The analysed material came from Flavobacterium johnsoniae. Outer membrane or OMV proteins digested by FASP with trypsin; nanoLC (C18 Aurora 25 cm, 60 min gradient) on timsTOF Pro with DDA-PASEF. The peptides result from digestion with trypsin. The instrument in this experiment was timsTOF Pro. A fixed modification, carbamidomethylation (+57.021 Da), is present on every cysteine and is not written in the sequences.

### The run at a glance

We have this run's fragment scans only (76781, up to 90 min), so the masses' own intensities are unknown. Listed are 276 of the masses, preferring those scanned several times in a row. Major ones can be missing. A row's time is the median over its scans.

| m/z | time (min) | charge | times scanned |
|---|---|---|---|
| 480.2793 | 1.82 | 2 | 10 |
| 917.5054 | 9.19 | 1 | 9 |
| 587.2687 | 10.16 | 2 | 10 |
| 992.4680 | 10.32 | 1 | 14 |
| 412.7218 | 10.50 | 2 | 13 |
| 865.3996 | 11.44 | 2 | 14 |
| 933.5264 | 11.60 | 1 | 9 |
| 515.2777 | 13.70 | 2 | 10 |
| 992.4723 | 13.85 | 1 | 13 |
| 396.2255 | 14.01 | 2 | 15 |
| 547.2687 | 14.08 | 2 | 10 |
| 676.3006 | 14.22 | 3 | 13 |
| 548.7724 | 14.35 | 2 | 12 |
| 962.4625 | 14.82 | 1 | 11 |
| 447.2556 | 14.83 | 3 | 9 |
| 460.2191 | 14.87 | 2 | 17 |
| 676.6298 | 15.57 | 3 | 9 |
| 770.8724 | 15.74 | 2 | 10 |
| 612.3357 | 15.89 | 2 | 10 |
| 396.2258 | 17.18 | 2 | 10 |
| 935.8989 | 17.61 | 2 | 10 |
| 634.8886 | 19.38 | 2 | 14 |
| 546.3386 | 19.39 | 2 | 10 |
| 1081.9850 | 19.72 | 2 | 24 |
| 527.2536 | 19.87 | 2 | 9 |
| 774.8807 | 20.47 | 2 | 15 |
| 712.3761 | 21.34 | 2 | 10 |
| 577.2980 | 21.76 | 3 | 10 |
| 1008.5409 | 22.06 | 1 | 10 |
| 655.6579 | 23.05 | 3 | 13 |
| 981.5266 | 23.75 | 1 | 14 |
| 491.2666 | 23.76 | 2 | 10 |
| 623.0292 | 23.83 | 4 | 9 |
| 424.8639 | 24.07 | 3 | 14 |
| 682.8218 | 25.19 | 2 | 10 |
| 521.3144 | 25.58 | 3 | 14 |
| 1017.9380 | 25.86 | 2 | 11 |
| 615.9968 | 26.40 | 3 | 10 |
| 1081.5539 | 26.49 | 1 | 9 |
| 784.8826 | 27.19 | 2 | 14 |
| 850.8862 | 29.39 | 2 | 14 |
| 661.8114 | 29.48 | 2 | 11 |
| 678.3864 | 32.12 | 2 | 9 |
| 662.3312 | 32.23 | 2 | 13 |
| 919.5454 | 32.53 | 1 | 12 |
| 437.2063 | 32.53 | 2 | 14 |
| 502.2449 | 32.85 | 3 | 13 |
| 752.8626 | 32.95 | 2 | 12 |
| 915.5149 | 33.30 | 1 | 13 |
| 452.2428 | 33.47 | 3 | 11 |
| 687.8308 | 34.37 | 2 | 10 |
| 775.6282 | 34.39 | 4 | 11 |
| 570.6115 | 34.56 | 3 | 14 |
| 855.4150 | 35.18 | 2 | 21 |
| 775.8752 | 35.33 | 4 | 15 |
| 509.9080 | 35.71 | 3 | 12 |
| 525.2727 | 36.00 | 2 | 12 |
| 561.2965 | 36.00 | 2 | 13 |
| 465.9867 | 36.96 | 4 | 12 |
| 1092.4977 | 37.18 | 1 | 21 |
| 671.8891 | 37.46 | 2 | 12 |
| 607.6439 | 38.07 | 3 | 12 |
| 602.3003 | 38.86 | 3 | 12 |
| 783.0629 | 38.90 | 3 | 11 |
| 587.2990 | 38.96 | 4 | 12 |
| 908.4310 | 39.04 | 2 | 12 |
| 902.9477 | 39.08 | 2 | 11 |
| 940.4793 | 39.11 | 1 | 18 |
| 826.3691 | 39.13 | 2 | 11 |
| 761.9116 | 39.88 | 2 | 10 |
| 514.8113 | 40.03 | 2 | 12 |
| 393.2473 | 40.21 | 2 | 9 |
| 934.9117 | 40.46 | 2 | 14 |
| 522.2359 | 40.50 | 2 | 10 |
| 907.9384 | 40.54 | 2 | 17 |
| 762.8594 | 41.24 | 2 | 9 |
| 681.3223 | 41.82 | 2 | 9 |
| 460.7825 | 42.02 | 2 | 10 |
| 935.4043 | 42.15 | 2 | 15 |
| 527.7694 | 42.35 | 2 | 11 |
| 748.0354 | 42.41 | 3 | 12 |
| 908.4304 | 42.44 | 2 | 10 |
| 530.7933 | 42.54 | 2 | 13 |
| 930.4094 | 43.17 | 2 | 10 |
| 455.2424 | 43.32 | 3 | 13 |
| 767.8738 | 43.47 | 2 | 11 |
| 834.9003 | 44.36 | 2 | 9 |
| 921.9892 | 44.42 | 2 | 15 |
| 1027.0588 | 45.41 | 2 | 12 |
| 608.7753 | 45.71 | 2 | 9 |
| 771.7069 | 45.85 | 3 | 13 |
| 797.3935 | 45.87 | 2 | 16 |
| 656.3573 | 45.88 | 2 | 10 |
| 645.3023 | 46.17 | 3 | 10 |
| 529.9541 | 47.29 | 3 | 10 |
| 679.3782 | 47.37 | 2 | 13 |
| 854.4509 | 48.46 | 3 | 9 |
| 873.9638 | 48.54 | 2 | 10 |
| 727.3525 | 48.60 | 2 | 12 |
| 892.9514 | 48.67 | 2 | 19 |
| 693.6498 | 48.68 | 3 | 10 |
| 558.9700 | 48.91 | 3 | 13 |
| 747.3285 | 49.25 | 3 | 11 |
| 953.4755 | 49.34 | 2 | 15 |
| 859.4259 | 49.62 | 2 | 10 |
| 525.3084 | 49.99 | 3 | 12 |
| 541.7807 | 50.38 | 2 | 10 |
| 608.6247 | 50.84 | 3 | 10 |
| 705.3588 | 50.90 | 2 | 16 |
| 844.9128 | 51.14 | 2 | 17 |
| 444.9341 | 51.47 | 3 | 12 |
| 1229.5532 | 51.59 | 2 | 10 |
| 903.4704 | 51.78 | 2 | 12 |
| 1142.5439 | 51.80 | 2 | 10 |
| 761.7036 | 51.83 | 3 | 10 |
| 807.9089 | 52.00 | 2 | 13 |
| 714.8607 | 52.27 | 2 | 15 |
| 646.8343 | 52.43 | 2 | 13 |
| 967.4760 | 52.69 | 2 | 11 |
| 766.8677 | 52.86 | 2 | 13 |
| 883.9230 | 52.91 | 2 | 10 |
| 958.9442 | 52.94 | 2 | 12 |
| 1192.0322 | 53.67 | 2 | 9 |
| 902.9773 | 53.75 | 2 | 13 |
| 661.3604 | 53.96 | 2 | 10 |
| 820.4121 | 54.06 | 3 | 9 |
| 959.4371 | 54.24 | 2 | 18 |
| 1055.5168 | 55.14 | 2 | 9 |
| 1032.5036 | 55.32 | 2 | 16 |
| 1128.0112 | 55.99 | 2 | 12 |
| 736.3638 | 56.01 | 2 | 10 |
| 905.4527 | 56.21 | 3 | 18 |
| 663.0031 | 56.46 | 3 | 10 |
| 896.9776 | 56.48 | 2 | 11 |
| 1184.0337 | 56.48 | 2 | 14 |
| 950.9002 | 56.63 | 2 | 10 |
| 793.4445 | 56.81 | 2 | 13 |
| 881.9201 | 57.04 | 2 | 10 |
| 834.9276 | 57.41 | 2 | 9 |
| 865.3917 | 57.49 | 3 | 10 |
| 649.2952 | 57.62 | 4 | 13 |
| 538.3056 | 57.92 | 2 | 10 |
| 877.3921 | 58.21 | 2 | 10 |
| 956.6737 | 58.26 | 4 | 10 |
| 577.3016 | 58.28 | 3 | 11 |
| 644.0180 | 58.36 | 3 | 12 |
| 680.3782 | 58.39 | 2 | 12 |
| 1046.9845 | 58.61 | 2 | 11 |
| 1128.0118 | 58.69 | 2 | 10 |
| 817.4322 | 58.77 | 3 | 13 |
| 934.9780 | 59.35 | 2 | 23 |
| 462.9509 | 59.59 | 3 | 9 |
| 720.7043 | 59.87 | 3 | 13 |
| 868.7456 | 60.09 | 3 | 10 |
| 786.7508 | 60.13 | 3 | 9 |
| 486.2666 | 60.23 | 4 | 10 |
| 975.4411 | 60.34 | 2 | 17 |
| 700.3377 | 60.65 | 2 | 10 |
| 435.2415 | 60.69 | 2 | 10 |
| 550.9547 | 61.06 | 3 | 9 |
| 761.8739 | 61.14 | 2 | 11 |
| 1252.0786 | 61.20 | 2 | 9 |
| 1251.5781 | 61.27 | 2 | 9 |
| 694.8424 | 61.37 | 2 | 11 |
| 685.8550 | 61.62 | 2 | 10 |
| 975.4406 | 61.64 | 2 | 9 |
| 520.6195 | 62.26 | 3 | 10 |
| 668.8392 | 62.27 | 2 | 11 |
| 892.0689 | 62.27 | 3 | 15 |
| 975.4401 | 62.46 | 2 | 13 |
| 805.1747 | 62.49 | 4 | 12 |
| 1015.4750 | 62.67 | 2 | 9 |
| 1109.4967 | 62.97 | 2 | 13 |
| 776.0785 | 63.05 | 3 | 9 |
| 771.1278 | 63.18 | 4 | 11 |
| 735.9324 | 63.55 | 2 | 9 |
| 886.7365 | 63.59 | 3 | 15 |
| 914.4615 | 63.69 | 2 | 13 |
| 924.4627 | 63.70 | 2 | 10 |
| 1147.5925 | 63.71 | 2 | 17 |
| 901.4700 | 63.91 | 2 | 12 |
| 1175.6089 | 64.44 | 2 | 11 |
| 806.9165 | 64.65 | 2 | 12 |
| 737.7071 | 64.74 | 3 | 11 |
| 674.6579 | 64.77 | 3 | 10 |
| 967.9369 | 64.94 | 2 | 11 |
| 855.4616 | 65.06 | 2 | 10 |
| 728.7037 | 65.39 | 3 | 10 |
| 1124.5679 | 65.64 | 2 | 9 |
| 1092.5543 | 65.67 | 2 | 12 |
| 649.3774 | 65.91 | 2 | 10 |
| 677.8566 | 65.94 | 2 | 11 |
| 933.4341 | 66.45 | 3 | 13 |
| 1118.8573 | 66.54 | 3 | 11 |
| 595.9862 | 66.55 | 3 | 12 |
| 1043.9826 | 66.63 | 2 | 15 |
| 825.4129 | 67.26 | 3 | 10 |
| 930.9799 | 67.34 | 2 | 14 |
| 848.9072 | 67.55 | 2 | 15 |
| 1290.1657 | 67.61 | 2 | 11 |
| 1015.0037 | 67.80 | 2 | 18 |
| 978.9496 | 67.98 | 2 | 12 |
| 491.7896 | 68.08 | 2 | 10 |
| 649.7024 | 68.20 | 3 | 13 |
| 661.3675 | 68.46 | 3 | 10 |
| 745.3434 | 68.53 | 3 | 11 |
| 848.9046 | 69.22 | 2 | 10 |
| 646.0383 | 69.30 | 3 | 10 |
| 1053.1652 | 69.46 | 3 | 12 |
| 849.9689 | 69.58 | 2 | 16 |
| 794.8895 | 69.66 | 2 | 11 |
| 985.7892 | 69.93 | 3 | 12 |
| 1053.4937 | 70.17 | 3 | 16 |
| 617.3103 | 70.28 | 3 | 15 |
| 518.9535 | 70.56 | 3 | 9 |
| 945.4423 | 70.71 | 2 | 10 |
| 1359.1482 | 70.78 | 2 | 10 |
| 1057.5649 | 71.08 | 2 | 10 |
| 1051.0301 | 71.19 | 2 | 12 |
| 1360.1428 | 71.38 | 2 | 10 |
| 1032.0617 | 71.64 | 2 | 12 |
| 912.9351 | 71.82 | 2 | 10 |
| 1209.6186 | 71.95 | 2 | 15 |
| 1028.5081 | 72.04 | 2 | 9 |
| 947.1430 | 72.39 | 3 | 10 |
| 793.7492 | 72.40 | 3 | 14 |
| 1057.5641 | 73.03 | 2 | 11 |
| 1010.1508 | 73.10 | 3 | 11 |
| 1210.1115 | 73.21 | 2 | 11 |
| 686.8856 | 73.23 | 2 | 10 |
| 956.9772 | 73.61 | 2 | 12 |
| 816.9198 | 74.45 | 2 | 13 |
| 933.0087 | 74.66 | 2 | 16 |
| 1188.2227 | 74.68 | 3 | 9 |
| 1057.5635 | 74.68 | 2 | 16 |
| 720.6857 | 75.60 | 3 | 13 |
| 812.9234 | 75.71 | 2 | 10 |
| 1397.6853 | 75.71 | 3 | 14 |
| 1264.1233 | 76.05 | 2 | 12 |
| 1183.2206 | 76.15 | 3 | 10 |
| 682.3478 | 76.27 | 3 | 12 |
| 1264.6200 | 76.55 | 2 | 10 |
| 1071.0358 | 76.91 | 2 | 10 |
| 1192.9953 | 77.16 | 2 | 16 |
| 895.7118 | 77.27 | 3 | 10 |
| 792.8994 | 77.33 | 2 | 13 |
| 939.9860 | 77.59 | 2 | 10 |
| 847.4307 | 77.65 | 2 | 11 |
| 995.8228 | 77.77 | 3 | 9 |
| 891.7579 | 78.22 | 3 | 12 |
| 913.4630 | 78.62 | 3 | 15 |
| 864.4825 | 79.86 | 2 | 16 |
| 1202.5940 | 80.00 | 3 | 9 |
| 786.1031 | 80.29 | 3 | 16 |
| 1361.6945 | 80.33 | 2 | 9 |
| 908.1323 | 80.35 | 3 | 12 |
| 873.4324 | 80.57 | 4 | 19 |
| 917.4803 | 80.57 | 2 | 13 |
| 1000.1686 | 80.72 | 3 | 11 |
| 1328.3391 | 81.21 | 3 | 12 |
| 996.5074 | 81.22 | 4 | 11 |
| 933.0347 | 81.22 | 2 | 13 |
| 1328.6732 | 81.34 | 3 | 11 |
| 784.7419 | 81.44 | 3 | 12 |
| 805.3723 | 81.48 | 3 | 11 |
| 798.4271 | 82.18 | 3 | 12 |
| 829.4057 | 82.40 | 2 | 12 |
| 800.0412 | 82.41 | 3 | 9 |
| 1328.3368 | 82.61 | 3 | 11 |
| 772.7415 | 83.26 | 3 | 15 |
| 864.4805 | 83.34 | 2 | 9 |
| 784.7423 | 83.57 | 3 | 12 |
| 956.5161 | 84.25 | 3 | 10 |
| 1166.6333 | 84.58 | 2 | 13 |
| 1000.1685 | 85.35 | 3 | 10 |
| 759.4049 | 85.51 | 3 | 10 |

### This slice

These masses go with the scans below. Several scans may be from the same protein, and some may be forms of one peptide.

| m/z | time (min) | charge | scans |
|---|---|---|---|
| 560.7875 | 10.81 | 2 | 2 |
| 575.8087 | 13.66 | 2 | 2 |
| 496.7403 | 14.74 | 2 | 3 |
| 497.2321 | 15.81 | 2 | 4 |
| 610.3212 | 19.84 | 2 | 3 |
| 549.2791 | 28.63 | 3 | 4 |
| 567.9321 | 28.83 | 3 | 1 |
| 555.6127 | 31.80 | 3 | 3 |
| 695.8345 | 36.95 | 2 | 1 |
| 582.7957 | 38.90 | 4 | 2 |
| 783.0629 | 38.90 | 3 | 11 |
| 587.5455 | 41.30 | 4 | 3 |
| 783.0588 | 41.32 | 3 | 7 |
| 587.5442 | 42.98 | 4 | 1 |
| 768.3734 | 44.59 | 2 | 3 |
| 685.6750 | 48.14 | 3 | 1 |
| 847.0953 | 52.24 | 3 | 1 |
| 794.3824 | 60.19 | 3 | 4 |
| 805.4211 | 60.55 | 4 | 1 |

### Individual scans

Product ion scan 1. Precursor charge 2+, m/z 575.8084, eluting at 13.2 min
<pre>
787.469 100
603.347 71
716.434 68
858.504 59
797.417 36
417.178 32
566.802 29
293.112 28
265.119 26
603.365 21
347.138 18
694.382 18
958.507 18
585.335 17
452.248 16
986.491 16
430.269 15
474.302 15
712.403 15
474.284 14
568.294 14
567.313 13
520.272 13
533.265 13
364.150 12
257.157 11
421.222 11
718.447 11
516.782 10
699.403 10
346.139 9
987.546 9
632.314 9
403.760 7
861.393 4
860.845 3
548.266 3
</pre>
Candidate sequences:
1. EYAALEAKQK, 99%
Peak labels:
m/z 787.47: y7
m/z 603.35: y5
m/z 716.43: y6
m/z 858.50: y8
m/z 417.18: b4-H2O
m/z 566.80: parent-H2O^2
m/z 293.11: b2
m/z 265.12: a2
m/z 585.34: y5-H2O
m/z 986.49: b9-H2O
m/z 474.30: y4
m/z 520.27: a5
m/z 364.15: b3
m/z 699.40: y6-NH3
m/z 346.14: b3-H2O
m/z 548.27: b5

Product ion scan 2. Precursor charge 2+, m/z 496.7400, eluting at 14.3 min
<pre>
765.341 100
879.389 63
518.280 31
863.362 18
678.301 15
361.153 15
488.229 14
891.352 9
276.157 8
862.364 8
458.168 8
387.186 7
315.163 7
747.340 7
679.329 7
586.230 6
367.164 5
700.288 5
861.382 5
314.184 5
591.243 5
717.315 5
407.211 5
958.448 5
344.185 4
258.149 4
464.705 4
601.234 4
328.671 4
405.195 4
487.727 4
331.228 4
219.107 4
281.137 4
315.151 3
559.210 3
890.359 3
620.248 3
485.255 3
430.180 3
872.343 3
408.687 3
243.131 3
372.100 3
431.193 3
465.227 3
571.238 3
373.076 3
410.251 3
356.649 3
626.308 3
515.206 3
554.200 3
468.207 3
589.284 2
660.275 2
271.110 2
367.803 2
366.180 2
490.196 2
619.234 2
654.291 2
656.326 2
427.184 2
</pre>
Candidate sequences:
1. LNSCLEEK, 99%
Peak labels:
m/z 765.34: y6
m/z 879.39: y7
m/z 518.28: y4
m/z 678.30: y5
m/z 361.15: int SCL
m/z 488.23: parent-NH3^2
m/z 276.16: y2
m/z 862.36: y7-NH3
m/z 458.17: b4-NH3
m/z 387.19: y3-H2O
m/z 315.16: b3
m/z 747.34: y6-H2O
m/z 700.29: b6-NH3
m/z 861.38: y7-H2O
m/z 717.32: b6
m/z 258.15: y2-H2O
m/z 405.20: y3
m/z 487.73: parent-H2O^2
m/z 243.13: int LE
m/z 431.19: y7-H2O^2
m/z 490.20: int SCLE

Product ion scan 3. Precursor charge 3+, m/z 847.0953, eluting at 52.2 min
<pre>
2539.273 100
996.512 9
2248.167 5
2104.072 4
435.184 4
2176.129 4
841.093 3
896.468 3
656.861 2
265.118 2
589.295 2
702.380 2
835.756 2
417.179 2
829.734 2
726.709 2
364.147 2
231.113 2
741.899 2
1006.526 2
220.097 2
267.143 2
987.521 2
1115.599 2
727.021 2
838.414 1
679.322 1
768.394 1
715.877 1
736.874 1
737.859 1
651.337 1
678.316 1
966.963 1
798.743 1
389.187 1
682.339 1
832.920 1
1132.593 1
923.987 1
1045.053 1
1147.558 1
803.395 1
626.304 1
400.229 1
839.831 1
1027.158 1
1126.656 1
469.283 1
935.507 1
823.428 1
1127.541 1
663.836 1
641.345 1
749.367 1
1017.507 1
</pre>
Candidate sequences:
1. EYAALEAKQKETQDLLNSCTVK, 90%
Peak labels:
m/z 2539.27: parent
m/z 996.51: y17^2
m/z 435.18: b4
m/z 2176.13: y19
m/z 841.09: parent-H2O^3
m/z 896.47: y15^2
m/z 265.12: a2
m/z 589.30: y10^2
m/z 417.18: b4-H2O
m/z 364.15: b3
m/z 987.52: y17-H2O^2
m/z 768.39: y13^2
m/z 736.87: b13-H2O^2
m/z 1132.59: b10
m/z 1147.56: b20^2
m/z 803.40: b14^2
m/z 823.43: y14-H2O^2

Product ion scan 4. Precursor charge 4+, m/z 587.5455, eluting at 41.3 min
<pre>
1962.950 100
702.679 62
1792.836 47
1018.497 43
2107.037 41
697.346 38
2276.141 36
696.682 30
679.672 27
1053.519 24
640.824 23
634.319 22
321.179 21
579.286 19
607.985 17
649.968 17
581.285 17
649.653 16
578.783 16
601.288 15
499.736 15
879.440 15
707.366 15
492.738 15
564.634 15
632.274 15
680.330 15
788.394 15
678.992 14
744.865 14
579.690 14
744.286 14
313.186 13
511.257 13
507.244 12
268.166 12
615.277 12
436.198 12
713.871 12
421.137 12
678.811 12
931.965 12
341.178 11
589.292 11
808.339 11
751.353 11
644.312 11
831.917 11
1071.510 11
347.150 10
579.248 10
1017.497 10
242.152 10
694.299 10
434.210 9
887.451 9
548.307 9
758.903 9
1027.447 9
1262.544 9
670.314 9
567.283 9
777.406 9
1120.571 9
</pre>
Candidate sequences:
1. AGLAATAESYKQHNQDLIN(deam)SSK, 70%
2. AGLAATAESYKQHN(deam)QDLINSSK, 5%
3. anything else, 25%
The site of the modification is ambiguous.
Peak labels for the leading candidate:
m/z 702.68: y19^3
m/z 2276.14: y21
m/z 1053.52: y19^2
m/z 321.18: y3
m/z 579.29: y10^2 isotope
m/z 578.78: y10^2
m/z 788.39: y13^2
m/z 678.99: y18^3
m/z 313.19: b4
m/z 436.20: y4
m/z 931.97: y16^2
m/z 831.92: y14^2
m/z 242.15: b3
m/z 887.45: y8-H2O
m/z 777.41: y7

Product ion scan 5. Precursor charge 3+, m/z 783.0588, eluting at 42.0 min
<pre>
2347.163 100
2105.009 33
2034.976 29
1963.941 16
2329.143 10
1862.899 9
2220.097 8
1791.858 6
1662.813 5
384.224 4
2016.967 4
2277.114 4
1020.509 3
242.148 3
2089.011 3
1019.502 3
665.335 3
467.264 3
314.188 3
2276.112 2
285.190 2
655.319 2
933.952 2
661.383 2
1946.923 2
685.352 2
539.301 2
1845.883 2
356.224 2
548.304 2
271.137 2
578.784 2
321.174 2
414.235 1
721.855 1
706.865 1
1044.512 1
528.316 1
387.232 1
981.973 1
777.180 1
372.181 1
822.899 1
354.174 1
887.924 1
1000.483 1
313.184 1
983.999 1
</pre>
Candidate sequences:
1. AGLAATAESYKQHNQ(deam)DLINSSK, 80%
2. AGLAATAESYKQHN(deam)QDLINSSK, 10%
The site of the modification is ambiguous.
Peak labels for the leading candidate:
m/z 2347.16: parent
m/z 2034.98: y18
m/z 1963.94: y17
m/z 1862.90: y16
m/z 1791.86: y15
m/z 1662.81: y14
m/z 384.22: b5
m/z 2016.97: y18-H2O
m/z 2277.11: y21 isotope
m/z 1020.51: y9 isotope
m/z 242.15: b3
m/z 2089.01: y19-NH3
m/z 1019.50: y9
m/z 467.26: b6-H2O
m/z 2276.11: y21
m/z 661.38: y6
m/z 1946.92: y17-NH3
m/z 685.35: b8
m/z 1845.88: y16-NH3
m/z 548.30: y5
m/z 578.78: y10^2
m/z 321.17: y3
m/z 721.86: b14^2
m/z 706.87: y12^2
m/z 1044.51: y19-H2O^2
m/z 822.90: y14-H2O^2
m/z 887.92: y15-NH3^2
m/z 313.18: b4

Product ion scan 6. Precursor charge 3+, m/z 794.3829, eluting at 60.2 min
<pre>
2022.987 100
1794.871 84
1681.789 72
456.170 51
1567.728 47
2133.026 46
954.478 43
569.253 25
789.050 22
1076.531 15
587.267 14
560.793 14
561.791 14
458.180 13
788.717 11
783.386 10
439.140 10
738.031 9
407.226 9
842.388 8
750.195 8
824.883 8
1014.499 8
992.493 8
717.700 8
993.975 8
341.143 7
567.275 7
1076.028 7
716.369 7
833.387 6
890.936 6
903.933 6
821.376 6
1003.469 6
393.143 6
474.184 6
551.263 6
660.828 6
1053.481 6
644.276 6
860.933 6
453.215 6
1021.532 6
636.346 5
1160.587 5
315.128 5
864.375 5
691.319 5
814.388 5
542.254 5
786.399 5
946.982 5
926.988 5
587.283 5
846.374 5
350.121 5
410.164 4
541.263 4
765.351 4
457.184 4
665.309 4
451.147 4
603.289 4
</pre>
Candidate sequences:
1. ETQDLLNSCTVKLNSCLEEK, 90%
Peak labels:
m/z 2022.99: y17
m/z 1794.87: y15
m/z 1681.79: y14
m/z 456.17: b4-H2O
m/z 1567.73: y13
m/z 2133.03: y18-H2O
m/z 954.48: y16^2
m/z 569.25: b5-H2O
m/z 789.05: parent-NH3^3 isotope
m/z 1076.53: y18^2 isotope
m/z 587.27: b5
m/z 560.79: y9^2
m/z 788.72: parent-NH3^3
m/z 341.14: b3-H2O
m/z 1076.03: y18^2
m/z 1003.47: y17-NH3^2
m/z 474.18: b4
m/z 1053.48: b18^2
m/z 814.39: b7
m/z 786.40: a7
m/z 765.35: y6

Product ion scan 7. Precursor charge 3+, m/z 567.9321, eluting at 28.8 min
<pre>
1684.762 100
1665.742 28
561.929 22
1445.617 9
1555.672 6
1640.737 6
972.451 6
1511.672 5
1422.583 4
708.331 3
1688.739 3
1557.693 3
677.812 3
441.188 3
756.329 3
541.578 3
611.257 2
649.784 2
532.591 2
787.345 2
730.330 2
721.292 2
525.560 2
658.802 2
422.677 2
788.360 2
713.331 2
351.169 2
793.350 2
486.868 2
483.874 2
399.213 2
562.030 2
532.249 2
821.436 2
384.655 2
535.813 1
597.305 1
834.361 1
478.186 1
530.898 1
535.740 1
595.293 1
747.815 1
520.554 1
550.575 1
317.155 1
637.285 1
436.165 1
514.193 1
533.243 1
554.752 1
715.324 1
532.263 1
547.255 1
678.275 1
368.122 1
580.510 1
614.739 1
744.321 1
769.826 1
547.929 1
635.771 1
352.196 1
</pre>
Candidate sequences: not identified

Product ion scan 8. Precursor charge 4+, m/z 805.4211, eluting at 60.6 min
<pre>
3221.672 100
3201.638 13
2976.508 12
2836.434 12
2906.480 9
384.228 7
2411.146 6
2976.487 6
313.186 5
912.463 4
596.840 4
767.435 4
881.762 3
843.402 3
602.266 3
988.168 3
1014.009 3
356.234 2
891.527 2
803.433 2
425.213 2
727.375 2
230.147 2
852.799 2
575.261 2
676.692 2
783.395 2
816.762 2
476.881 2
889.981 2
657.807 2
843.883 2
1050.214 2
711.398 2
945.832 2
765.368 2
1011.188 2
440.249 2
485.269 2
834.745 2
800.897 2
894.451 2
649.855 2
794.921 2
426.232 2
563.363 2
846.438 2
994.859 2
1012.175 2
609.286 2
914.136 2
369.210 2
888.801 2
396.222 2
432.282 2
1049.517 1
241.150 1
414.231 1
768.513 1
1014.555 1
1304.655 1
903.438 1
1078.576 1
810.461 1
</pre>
Candidate sequences:
1. AGLAATAESYKQHNQDLIN(deam)SSKDLTVLTTK, 50%
2. anything else, 50%
Peak labels:
m/z 2906.48: y26
m/z 384.23: b5
m/z 313.19: b4
m/z 596.84: y11^2
m/z 767.44: y14^2
m/z 843.40: b16^2
m/z 1014.01: b19^2
m/z 230.15: y2-H2O
m/z 676.69: y18^3
m/z 945.83: y25^3
m/z 485.27: b6
m/z 1078.58: y19^2

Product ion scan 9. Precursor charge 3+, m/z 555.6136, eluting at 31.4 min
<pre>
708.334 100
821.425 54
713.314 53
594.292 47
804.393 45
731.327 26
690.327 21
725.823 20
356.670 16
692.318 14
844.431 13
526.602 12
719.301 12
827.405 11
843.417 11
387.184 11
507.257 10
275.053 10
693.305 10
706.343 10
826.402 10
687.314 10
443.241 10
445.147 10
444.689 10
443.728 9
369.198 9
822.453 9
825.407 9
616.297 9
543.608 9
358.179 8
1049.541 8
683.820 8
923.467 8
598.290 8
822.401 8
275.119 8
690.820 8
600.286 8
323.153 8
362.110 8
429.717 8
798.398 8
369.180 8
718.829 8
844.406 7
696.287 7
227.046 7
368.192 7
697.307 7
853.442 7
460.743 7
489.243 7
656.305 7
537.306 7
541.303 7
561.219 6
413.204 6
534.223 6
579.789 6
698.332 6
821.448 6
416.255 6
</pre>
Candidate sequences:
1. Q(deam)KETQDLLNSCTVK, 85%
2. QKETQ(deam)DLLNSCTVK, 10%
The site of the modification is ambiguous.
Peak labels for the leading candidate:
m/z 708.33: y6
m/z 821.43: y7
m/z 713.31: b6-H2O
m/z 594.29: y5
m/z 804.39: y7-NH3
m/z 731.33: b6
m/z 690.33: y6-H2O
m/z 387.18: b3
m/z 507.26: y4
m/z 826.40: b7-H2O
m/z 616.30: b5
m/z 1049.54: y9
m/z 598.29: b5-H2O
m/z 369.18: b3-H2O
m/z 844.41: b7
m/z 489.24: y4-H2O
m/z 579.79: b10^2

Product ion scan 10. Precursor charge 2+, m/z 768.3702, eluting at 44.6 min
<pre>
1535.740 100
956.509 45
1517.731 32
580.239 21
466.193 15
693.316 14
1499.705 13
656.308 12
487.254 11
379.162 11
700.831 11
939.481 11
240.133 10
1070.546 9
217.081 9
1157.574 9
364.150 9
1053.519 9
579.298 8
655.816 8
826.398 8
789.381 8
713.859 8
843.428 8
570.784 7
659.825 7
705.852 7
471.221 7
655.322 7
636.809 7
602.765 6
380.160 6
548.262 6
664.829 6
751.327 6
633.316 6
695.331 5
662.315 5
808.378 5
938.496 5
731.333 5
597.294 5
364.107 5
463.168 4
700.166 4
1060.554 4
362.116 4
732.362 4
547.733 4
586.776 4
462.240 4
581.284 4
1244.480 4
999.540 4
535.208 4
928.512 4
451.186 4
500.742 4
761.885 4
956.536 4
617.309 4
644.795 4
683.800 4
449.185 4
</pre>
Candidate sequences:
1. QKETQDLLNSCTV, 85%
2. anything else, 15%
Peak labels:
m/z 1535.74: parent
m/z 956.51: b8
m/z 580.24: y5
m/z 466.19: y4
m/z 693.32: y6
m/z 487.25: b4
m/z 379.16: y3
m/z 700.83: b12-H2O^2
m/z 939.48: b8-NH3
m/z 240.13: b2-NH3
m/z 1070.55: b9
m/z 1157.57: b10
m/z 1053.52: b9-NH3
m/z 579.30: b10^2
m/z 826.40: b7-NH3
m/z 789.38: y7-NH3
m/z 843.43: b7
m/z 570.78: b10-NH3^2
m/z 695.33: y12-H2O^2
m/z 938.50: b8-H2O
m/z 597.29: b5-H2O
m/z 928.51: a8

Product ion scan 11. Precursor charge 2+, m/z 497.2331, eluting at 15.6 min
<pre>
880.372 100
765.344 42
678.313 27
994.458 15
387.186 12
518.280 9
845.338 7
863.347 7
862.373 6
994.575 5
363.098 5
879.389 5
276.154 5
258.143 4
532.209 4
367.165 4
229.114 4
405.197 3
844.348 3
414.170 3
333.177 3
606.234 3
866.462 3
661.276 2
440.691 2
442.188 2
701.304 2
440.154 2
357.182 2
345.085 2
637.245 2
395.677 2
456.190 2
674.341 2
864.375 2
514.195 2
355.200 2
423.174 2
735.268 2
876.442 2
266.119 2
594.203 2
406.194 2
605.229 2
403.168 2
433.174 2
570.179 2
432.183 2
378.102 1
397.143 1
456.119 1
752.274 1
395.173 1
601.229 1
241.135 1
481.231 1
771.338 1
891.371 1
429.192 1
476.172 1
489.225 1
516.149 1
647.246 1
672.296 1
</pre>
Relative to scan 2, the neutral mass is about 0.99 Da heavier. Recurring here: that scan's y2, y3, y4, y5 and y6. Shifted by that mass: scan 2's y7 to 880.37.
Candidate sequences:
1. LN(deam)SCLEEK, 99%
Peak labels:
m/z 880.37: y7
m/z 765.34: y6
m/z 678.31: y5
m/z 387.19: y3-H2O
m/z 518.28: y4
m/z 863.35: y7-NH3
m/z 363.10: int N(deam)SC
m/z 276.15: y2
m/z 258.14: y2-H2O
m/z 532.21: int CLEE
m/z 229.11: b2
m/z 405.20: y3
m/z 661.28: y5-NH3
m/z 440.69: y7^2
m/z 345.09: int N(deam)SC-H2O
m/z 476.17: b4

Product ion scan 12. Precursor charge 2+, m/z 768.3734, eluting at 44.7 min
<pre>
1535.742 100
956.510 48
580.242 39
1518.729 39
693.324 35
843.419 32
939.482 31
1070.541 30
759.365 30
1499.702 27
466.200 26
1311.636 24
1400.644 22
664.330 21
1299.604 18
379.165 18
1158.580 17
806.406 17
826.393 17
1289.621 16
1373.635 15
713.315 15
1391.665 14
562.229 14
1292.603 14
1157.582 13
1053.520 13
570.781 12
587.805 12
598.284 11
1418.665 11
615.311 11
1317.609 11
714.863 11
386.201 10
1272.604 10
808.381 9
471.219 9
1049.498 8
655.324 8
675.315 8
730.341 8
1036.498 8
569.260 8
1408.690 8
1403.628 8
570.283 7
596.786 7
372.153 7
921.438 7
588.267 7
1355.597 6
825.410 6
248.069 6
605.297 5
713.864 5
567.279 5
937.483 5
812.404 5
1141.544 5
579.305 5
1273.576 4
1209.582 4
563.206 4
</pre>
The same precursor as scan 10 and at about the same time. Recurring here: that scan's b7, b8, b9, b10, y3, y4, y5 and y6.
Candidate sequences:
1. QKETQDLLNSCTV, 99%
Peak labels:
m/z 1535.74: parent
m/z 956.51: b8
m/z 580.24: y5
m/z 693.32: y6
m/z 843.42: b7
m/z 939.48: b8-NH3
m/z 1070.54: b9
m/z 759.37: parent-H2O^2
m/z 466.20: y4
m/z 1400.64: b12-H2O
m/z 1299.60: b11-H2O
m/z 379.17: y3
m/z 1158.58: b10 isotope
m/z 806.41: y7
m/z 826.39: b7-NH3
m/z 1289.62: a11
m/z 713.32: b6-NH3
m/z 562.23: y5-H2O
m/z 1157.58: b10
m/z 1053.52: b9-NH3
m/z 570.78: b10-NH3^2
m/z 598.28: b5-NH3
m/z 1418.67: b12
m/z 615.31: b5
m/z 1317.61: b11
m/z 386.20: b3
m/z 1049.50: y9
m/z 675.32: y6-H2O
m/z 730.34: b6
m/z 570.28: b10-H2O^2
m/z 921.44: y8
m/z 825.41: b7-H2O
m/z 248.07: int SC
m/z 563.21: y5-NH3

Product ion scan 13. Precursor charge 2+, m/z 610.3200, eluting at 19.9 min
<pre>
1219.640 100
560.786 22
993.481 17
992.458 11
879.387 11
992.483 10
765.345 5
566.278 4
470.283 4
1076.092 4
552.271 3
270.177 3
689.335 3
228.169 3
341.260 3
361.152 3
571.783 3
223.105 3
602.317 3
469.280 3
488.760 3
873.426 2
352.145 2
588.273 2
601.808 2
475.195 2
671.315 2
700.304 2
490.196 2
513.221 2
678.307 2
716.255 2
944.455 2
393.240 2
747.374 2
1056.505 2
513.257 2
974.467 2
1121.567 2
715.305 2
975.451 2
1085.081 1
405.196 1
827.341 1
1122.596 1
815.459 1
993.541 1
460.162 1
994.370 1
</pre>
Against scan 2, this peptide measures about 227.16 Da heavier. The peaks in common include scan 2's y3, y5, y6 and y7.
Candidate sequences:
1. VKLNSCLEEK, 99%
Peak labels:
m/z 1219.64: parent
m/z 560.79: y9^2
m/z 879.39: y7
m/z 992.48: y8
m/z 765.35: y6
m/z 552.27: y9-NH3^2
m/z 228.17: b2
m/z 341.26: b3
m/z 361.15: int SCL
m/z 601.81: parent-NH3^2
m/z 475.20: int LNSC
m/z 490.20: int SCLE
m/z 678.31: y5
m/z 1056.51: b9-NH3
m/z 974.47: y8-H2O
m/z 975.45: y8-NH3
m/z 405.20: y3
m/z 815.46: b7

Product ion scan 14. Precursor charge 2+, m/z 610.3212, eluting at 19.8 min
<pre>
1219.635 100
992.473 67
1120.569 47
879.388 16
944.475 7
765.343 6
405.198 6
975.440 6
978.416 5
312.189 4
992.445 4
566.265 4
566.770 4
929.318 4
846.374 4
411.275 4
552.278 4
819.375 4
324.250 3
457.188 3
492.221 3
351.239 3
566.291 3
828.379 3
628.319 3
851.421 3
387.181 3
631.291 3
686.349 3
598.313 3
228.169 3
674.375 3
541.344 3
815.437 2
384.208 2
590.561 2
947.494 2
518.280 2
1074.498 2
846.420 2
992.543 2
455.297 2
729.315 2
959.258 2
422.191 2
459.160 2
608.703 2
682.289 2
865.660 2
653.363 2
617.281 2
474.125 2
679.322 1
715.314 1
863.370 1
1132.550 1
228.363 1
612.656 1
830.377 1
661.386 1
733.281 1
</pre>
The same precursor as scan 13 and at about the same time. Shared peaks include scan 13's b2, y3, y6, y7 and y8.
Candidate sequences:
1. VKLNSCLEEK, 99%
Peak labels:
m/z 1219.64: parent
m/z 992.47: y8
m/z 1120.57: y9
m/z 879.39: y7
m/z 944.48: b8
m/z 765.34: y6
m/z 405.20: y3
m/z 975.44: y8-NH3
m/z 552.28: y9-NH3^2
m/z 387.18: y3-H2O
m/z 228.17: b2
m/z 815.44: b7
m/z 518.28: y4
m/z 455.30: b4

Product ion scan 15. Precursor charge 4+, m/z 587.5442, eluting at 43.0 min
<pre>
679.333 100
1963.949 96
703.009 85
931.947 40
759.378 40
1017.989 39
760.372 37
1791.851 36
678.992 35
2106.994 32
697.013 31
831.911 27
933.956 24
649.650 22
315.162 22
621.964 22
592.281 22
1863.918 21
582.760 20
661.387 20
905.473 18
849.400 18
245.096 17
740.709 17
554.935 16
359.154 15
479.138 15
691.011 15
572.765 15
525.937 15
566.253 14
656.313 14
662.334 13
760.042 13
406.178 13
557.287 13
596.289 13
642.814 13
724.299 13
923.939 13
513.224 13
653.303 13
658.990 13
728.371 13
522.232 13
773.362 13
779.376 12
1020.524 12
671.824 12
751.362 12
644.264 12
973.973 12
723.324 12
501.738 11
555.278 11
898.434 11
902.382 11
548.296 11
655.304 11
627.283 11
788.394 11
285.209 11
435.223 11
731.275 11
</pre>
Candidate sequences:
1. AGLAATAESYKQHNQ(deam)DLINSSK, 55%
2. AGLAATAESYKQHN(deam)QDLINSSK, 25%
3. AGLAATAESYKQ(deam)HNQDLINSSK, 15%
The site of the modification is ambiguous.
Peak labels for the leading candidate:
m/z 1963.95: y17
m/z 931.95: y16^2
m/z 759.38: y21^3
m/z 1017.99: y18^2
m/z 1791.85: y15
m/z 678.99: y18^3
m/z 831.91: y14^2
m/z 661.39: y6
m/z 905.47: y8
m/z 554.94: y14^3
m/z 525.94: y13^3
m/z 656.31: b13-NH3^2
m/z 557.29: int YKQH
m/z 642.81: y11^2
m/z 779.38: y13-H2O^2
m/z 973.97: y17-NH3^2
m/z 501.74: y9-NH3^2
m/z 548.30: y5
m/z 655.30: y17^3
m/z 788.39: y13^2
m/z 435.22: y4

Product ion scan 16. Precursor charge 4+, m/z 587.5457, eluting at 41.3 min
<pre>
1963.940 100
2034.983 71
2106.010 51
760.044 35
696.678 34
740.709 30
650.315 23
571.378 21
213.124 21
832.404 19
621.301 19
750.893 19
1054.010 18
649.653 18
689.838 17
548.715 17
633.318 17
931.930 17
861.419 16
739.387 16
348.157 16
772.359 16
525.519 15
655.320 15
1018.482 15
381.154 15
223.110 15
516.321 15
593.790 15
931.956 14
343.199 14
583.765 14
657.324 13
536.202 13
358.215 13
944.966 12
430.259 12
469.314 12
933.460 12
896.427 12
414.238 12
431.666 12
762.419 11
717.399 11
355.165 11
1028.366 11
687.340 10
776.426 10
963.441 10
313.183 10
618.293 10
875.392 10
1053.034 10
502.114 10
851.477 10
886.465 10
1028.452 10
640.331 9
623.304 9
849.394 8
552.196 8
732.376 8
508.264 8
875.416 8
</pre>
Candidate sequences:
1. AGLAATAESYKQHN(deam)QDLINSSK, 15%
2. AGLAATAESYKQ(deam)HNQDLINSSK, 10%
3. anything else, 75%
The site of the modification is ambiguous.
Peak labels for the leading candidate:
m/z 1963.94: y17
m/z 2034.98: y18
m/z 2106.01: y19
m/z 655.32: y17^3
m/z 381.15: int QHN(deam)
m/z 931.96: y16^2
m/z 896.43: y15^2
m/z 776.43: y7
m/z 313.18: b4
m/z 886.47: y8-H2O

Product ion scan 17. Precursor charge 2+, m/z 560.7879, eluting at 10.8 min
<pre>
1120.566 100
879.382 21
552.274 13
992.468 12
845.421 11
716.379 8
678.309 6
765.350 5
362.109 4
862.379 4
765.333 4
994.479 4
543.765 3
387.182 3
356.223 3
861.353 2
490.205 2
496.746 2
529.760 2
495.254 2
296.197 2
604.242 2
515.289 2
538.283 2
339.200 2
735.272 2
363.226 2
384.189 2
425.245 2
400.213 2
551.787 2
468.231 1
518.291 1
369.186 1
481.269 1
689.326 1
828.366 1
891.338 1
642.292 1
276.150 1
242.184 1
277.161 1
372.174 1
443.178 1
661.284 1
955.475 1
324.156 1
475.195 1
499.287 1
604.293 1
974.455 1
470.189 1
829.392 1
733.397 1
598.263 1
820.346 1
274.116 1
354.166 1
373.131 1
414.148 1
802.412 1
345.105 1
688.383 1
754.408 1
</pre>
Against scan 13, this peptide measures about 99.06 Da lighter. Recurring here: scan 13's y5, y6, y7 and y8. Moved by the same mass: scan 13's b7 to 716.38 (b6 here).
Candidate sequences:
1. KLNSCLEEK, 99%
Peak labels:
m/z 1120.57: parent
m/z 879.38: y7
m/z 552.27: parent-NH3^2
m/z 992.47: y8
m/z 845.42: b7
m/z 716.38: b6
m/z 678.31: y5
m/z 765.35: y6
m/z 362.11: int NSC
m/z 387.18: y3-H2O
m/z 356.22: b3
m/z 496.75: y8^2
m/z 339.20: b3-NH3
m/z 425.25: b4-H2O
m/z 551.79: parent-H2O^2
m/z 518.29: y4
m/z 242.18: b2
m/z 372.17: int LEE
m/z 661.28: y5-NH3
m/z 475.20: int LNSC
m/z 974.46: b8
m/z 354.17: int LEE-H2O
m/z 688.38: a6

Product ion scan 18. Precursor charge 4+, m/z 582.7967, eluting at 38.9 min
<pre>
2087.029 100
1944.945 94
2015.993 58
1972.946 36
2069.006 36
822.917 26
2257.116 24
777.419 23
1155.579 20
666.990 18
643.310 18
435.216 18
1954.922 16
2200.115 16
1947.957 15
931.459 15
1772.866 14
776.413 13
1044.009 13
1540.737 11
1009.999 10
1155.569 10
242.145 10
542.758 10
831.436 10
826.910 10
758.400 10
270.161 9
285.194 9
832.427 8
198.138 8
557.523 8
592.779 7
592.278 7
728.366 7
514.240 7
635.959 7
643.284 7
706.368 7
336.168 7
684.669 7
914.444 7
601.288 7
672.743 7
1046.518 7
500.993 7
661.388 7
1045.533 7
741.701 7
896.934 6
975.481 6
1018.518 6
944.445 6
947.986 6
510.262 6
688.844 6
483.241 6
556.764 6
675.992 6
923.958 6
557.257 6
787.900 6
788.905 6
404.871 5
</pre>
Candidate sequences:
1. AGLAAT(-h2o)AESYKQHNQDLINSSK, 85%
2. anything else, 15%
Peak labels:
m/z 2087.03: y19
m/z 1944.95: y17
m/z 2015.99: y18
m/z 2069.01: y19-H2O
m/z 822.92: y14-NH3^2
m/z 2257.12: y21
m/z 1155.58: y10
m/z 435.22: y4
m/z 2200.12: y20
m/z 931.46: y16^2
m/z 1772.87: y15-H2O
m/z 776.41: y7
m/z 1044.01: y19^2
m/z 758.40: y7-H2O
m/z 706.37: y12^2
m/z 661.39: y6
m/z 1045.53: b11
m/z 1018.52: y9
m/z 787.90: y13^2

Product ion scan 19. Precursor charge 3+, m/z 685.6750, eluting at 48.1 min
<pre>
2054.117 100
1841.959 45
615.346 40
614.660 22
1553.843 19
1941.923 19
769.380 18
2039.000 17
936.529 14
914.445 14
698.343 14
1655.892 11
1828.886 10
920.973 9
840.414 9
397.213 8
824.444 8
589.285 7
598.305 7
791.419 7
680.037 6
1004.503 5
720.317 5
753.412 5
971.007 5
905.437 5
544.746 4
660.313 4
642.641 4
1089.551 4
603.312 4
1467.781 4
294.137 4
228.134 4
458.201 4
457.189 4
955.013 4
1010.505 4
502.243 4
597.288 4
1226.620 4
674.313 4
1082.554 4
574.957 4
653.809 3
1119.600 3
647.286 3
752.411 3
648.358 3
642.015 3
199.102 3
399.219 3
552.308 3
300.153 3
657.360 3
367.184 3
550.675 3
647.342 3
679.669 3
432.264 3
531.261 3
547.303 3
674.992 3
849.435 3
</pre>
Candidate sequences:
1. LNSCLEEKAGLAATAESYK, 90%
Peak labels:
m/z 1941.92: y18
m/z 769.38: y7
m/z 914.45: y17^2
m/z 698.34: y6
m/z 840.41: y8
m/z 397.21: y3
m/z 905.44: y17-H2O^2
m/z 228.13: b2
m/z 457.19: b4-H2O
m/z 1010.51: y10
m/z 597.29: y5
m/z 679.67: parent-H2O^3
Likely interfering peptide: IVGETGGKDFIIAHPSANVK (3+), giving y6 615.35, y7 752.41, y9 936.53, b10 1004.50, y15 1553.84

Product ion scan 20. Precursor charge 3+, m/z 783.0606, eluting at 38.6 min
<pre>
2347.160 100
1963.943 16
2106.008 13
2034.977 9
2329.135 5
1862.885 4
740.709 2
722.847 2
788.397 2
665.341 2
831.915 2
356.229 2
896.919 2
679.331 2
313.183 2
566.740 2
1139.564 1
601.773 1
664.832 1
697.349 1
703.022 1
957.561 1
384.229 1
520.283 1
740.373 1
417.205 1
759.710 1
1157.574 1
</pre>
Candidate sequences:
1. AGLAATAESYKQHN(deam)QDLINSSK, 30%
2. AGLAATAESYKQHNQDLIN(deam)SSK, 25%
3. AGLAATAESYKQHNQ(deam)DLINSSK, 25%
4. anything else, 20%
The site of the modification is ambiguous.
Peak labels for the leading candidate:
m/z 2347.16: parent
m/z 1963.94: y17
m/z 2106.01: y19
m/z 2034.98: y18
m/z 1862.89: y16
m/z 740.71: y20^3 isotope
m/z 788.40: y13^2
m/z 831.92: y14^2
m/z 356.23: a5
m/z 313.18: b4
m/z 664.83: b13^2
m/z 384.23: b5
m/z 740.37: y20^3
m/z 417.21: y4-H2O

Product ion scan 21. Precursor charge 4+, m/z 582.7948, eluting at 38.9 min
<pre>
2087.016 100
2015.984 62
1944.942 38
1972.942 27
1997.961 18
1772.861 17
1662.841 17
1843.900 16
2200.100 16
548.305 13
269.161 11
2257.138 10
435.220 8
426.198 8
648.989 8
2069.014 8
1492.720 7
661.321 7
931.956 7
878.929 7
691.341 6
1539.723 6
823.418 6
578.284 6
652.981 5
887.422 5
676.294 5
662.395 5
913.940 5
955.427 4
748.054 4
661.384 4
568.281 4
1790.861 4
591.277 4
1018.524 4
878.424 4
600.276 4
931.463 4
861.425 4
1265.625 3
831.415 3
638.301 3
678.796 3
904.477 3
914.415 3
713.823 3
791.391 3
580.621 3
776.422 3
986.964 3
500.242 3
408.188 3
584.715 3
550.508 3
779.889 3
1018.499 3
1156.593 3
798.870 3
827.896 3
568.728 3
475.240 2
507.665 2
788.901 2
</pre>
Candidate sequences: unassigned

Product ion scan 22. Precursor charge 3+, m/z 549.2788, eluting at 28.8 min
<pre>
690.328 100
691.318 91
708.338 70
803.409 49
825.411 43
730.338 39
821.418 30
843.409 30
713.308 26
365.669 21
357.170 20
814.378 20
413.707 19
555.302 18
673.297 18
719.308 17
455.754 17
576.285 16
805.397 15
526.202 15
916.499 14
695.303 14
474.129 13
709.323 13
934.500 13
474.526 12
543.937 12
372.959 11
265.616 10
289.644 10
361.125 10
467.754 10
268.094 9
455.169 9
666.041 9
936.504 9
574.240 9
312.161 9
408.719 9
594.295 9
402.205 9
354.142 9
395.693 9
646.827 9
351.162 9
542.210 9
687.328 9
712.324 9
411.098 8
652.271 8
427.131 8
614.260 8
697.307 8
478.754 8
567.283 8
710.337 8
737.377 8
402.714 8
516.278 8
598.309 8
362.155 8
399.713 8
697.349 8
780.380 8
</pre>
Candidate sequences:
1. QKETQDLLNSCT(-h2o)VK, 20%
2. QKETQDLLNS(-h2o)CTVK, 15%
3. anything else, 65%
The site of the modification is ambiguous.
Peak labels for the leading candidate:
m/z 690.33: y6
m/z 803.41: y7
m/z 825.41: b7-H2O
m/z 730.34: b6
m/z 843.41: b7
m/z 713.31: b6-NH3
m/z 365.67: b6^2
m/z 413.71: b7-NH3^2
m/z 673.30: y6-NH3
m/z 576.29: y5
m/z 916.50: y8
m/z 402.21: y7^2
m/z 712.32: b6-H2O
m/z 478.75: b8^2

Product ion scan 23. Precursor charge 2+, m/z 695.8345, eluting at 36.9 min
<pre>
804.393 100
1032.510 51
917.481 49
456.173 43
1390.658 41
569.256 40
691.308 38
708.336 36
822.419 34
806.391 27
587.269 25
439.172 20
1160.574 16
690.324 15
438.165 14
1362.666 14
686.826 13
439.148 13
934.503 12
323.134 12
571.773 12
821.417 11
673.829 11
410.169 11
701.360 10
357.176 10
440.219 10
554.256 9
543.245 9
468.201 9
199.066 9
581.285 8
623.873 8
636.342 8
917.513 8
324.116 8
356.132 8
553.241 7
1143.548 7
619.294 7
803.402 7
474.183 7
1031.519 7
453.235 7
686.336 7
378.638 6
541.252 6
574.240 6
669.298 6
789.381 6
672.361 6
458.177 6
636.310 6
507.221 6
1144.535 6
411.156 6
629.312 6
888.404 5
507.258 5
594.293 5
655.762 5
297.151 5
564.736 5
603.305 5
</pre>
Candidate sequences:
1. ETQDLLN(-nh3)SCTVK, 35%
2. anything else, 65%
Peak labels:
m/z 804.39: y7
m/z 1032.51: y9
m/z 917.48: y8
m/z 456.17: b4-H2O
m/z 1390.66: parent
m/z 569.26: b5-H2O
m/z 691.31: y6
m/z 587.27: b5
m/z 1160.57: y10
m/z 686.83: parent-H2O^2
m/z 571.77: y10-H2O^2
m/z 357.18: int QDL
m/z 1143.55: y10-NH3
m/z 474.18: b4
m/z 507.26: y4
m/z 594.29: y5

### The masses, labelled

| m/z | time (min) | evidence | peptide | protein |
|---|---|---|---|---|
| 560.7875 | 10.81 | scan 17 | KLNSCLEEK | Chemotaxis protein MotB (A0A1M5SNU0) |
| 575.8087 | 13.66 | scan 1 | EYAALEAKQK | Chemotaxis protein MotB (A0A1M5SNU0) |
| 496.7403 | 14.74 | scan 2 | LNSCLEEK | Chemotaxis protein MotB (A0A1M5SNU0) |
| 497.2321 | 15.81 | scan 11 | LN(deam)SCLEEK | Chemotaxis protein MotB (A0A1M5SNU0) |
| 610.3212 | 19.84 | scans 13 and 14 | VKLNSCLEEK | Chemotaxis protein MotB (A0A1M5SNU0) |
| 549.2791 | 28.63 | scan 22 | QKETQDLLNSCT(-h2o)VK (only a guess) | Chemotaxis protein MotB (A0A1M5SNU0), if the peptide is right |
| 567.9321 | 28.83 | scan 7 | unknown | - |
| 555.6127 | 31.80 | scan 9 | Q(deam)KETQDLLNSCTVK (site uncertain) | Chemotaxis protein MotB (A0A1M5SNU0) |
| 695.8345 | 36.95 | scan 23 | ETQDLLN(-nh3)SCTVK (only a guess) | Chemotaxis protein MotB (A0A1M5SNU0), if the peptide is right |
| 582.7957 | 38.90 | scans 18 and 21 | AGLAAT(-h2o)AESYKQHNQDLINSSK | Chemotaxis protein MotB (A0A1M5SNU0) |
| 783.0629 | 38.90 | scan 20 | AGLAATAESYKQHN(deam)QDLINSSK (site uncertain) | Chemotaxis protein MotB (A0A1M5SNU0) |
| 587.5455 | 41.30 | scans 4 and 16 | AGLAATAESYKQHNQDLIN(deam)SSK (uncertain) | Chemotaxis protein MotB (A0A1M5SNU0), if the peptide is right |
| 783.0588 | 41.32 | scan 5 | AGLAATAESYKQHNQ(deam)DLINSSK (site uncertain) | Chemotaxis protein MotB (A0A1M5SNU0) |
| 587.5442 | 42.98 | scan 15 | AGLAATAESYKQHNQ(deam)DLINSSK (site uncertain) | Chemotaxis protein MotB (A0A1M5SNU0) |
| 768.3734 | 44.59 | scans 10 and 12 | QKETQDLLNSCTV | Chemotaxis protein MotB (A0A1M5SNU0) |
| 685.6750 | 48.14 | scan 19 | LNSCLEEKAGLAATAESYK | Chemotaxis protein MotB (A0A1M5SNU0) |
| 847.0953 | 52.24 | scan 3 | EYAALEAKQKETQDLLNSCTVK | Chemotaxis protein MotB (A0A1M5SNU0) |
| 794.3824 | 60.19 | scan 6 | ETQDLLNSCTVKLNSCLEEK | Chemotaxis protein MotB (A0A1M5SNU0) |
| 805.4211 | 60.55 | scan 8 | AGLAATAESYKQHNQDLIN(deam)SSKDLTVLTTK (uncertain) | Chemotaxis protein MotB (A0A1M5SNU0), if the peptide is right |

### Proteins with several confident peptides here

- Scans 1, 2, 3, 5, 6, 9, 10, 11, 12, 13, 14, 15, 17, 18, 19 and 20: 10 peptides of Chemotaxis protein MotB (SAMN05444388_11065, A0A1M5SNU0). These scans cover residues 22-73 of its 277 residues. Scans 4, 8, 16, 22 and 23 may belong here too.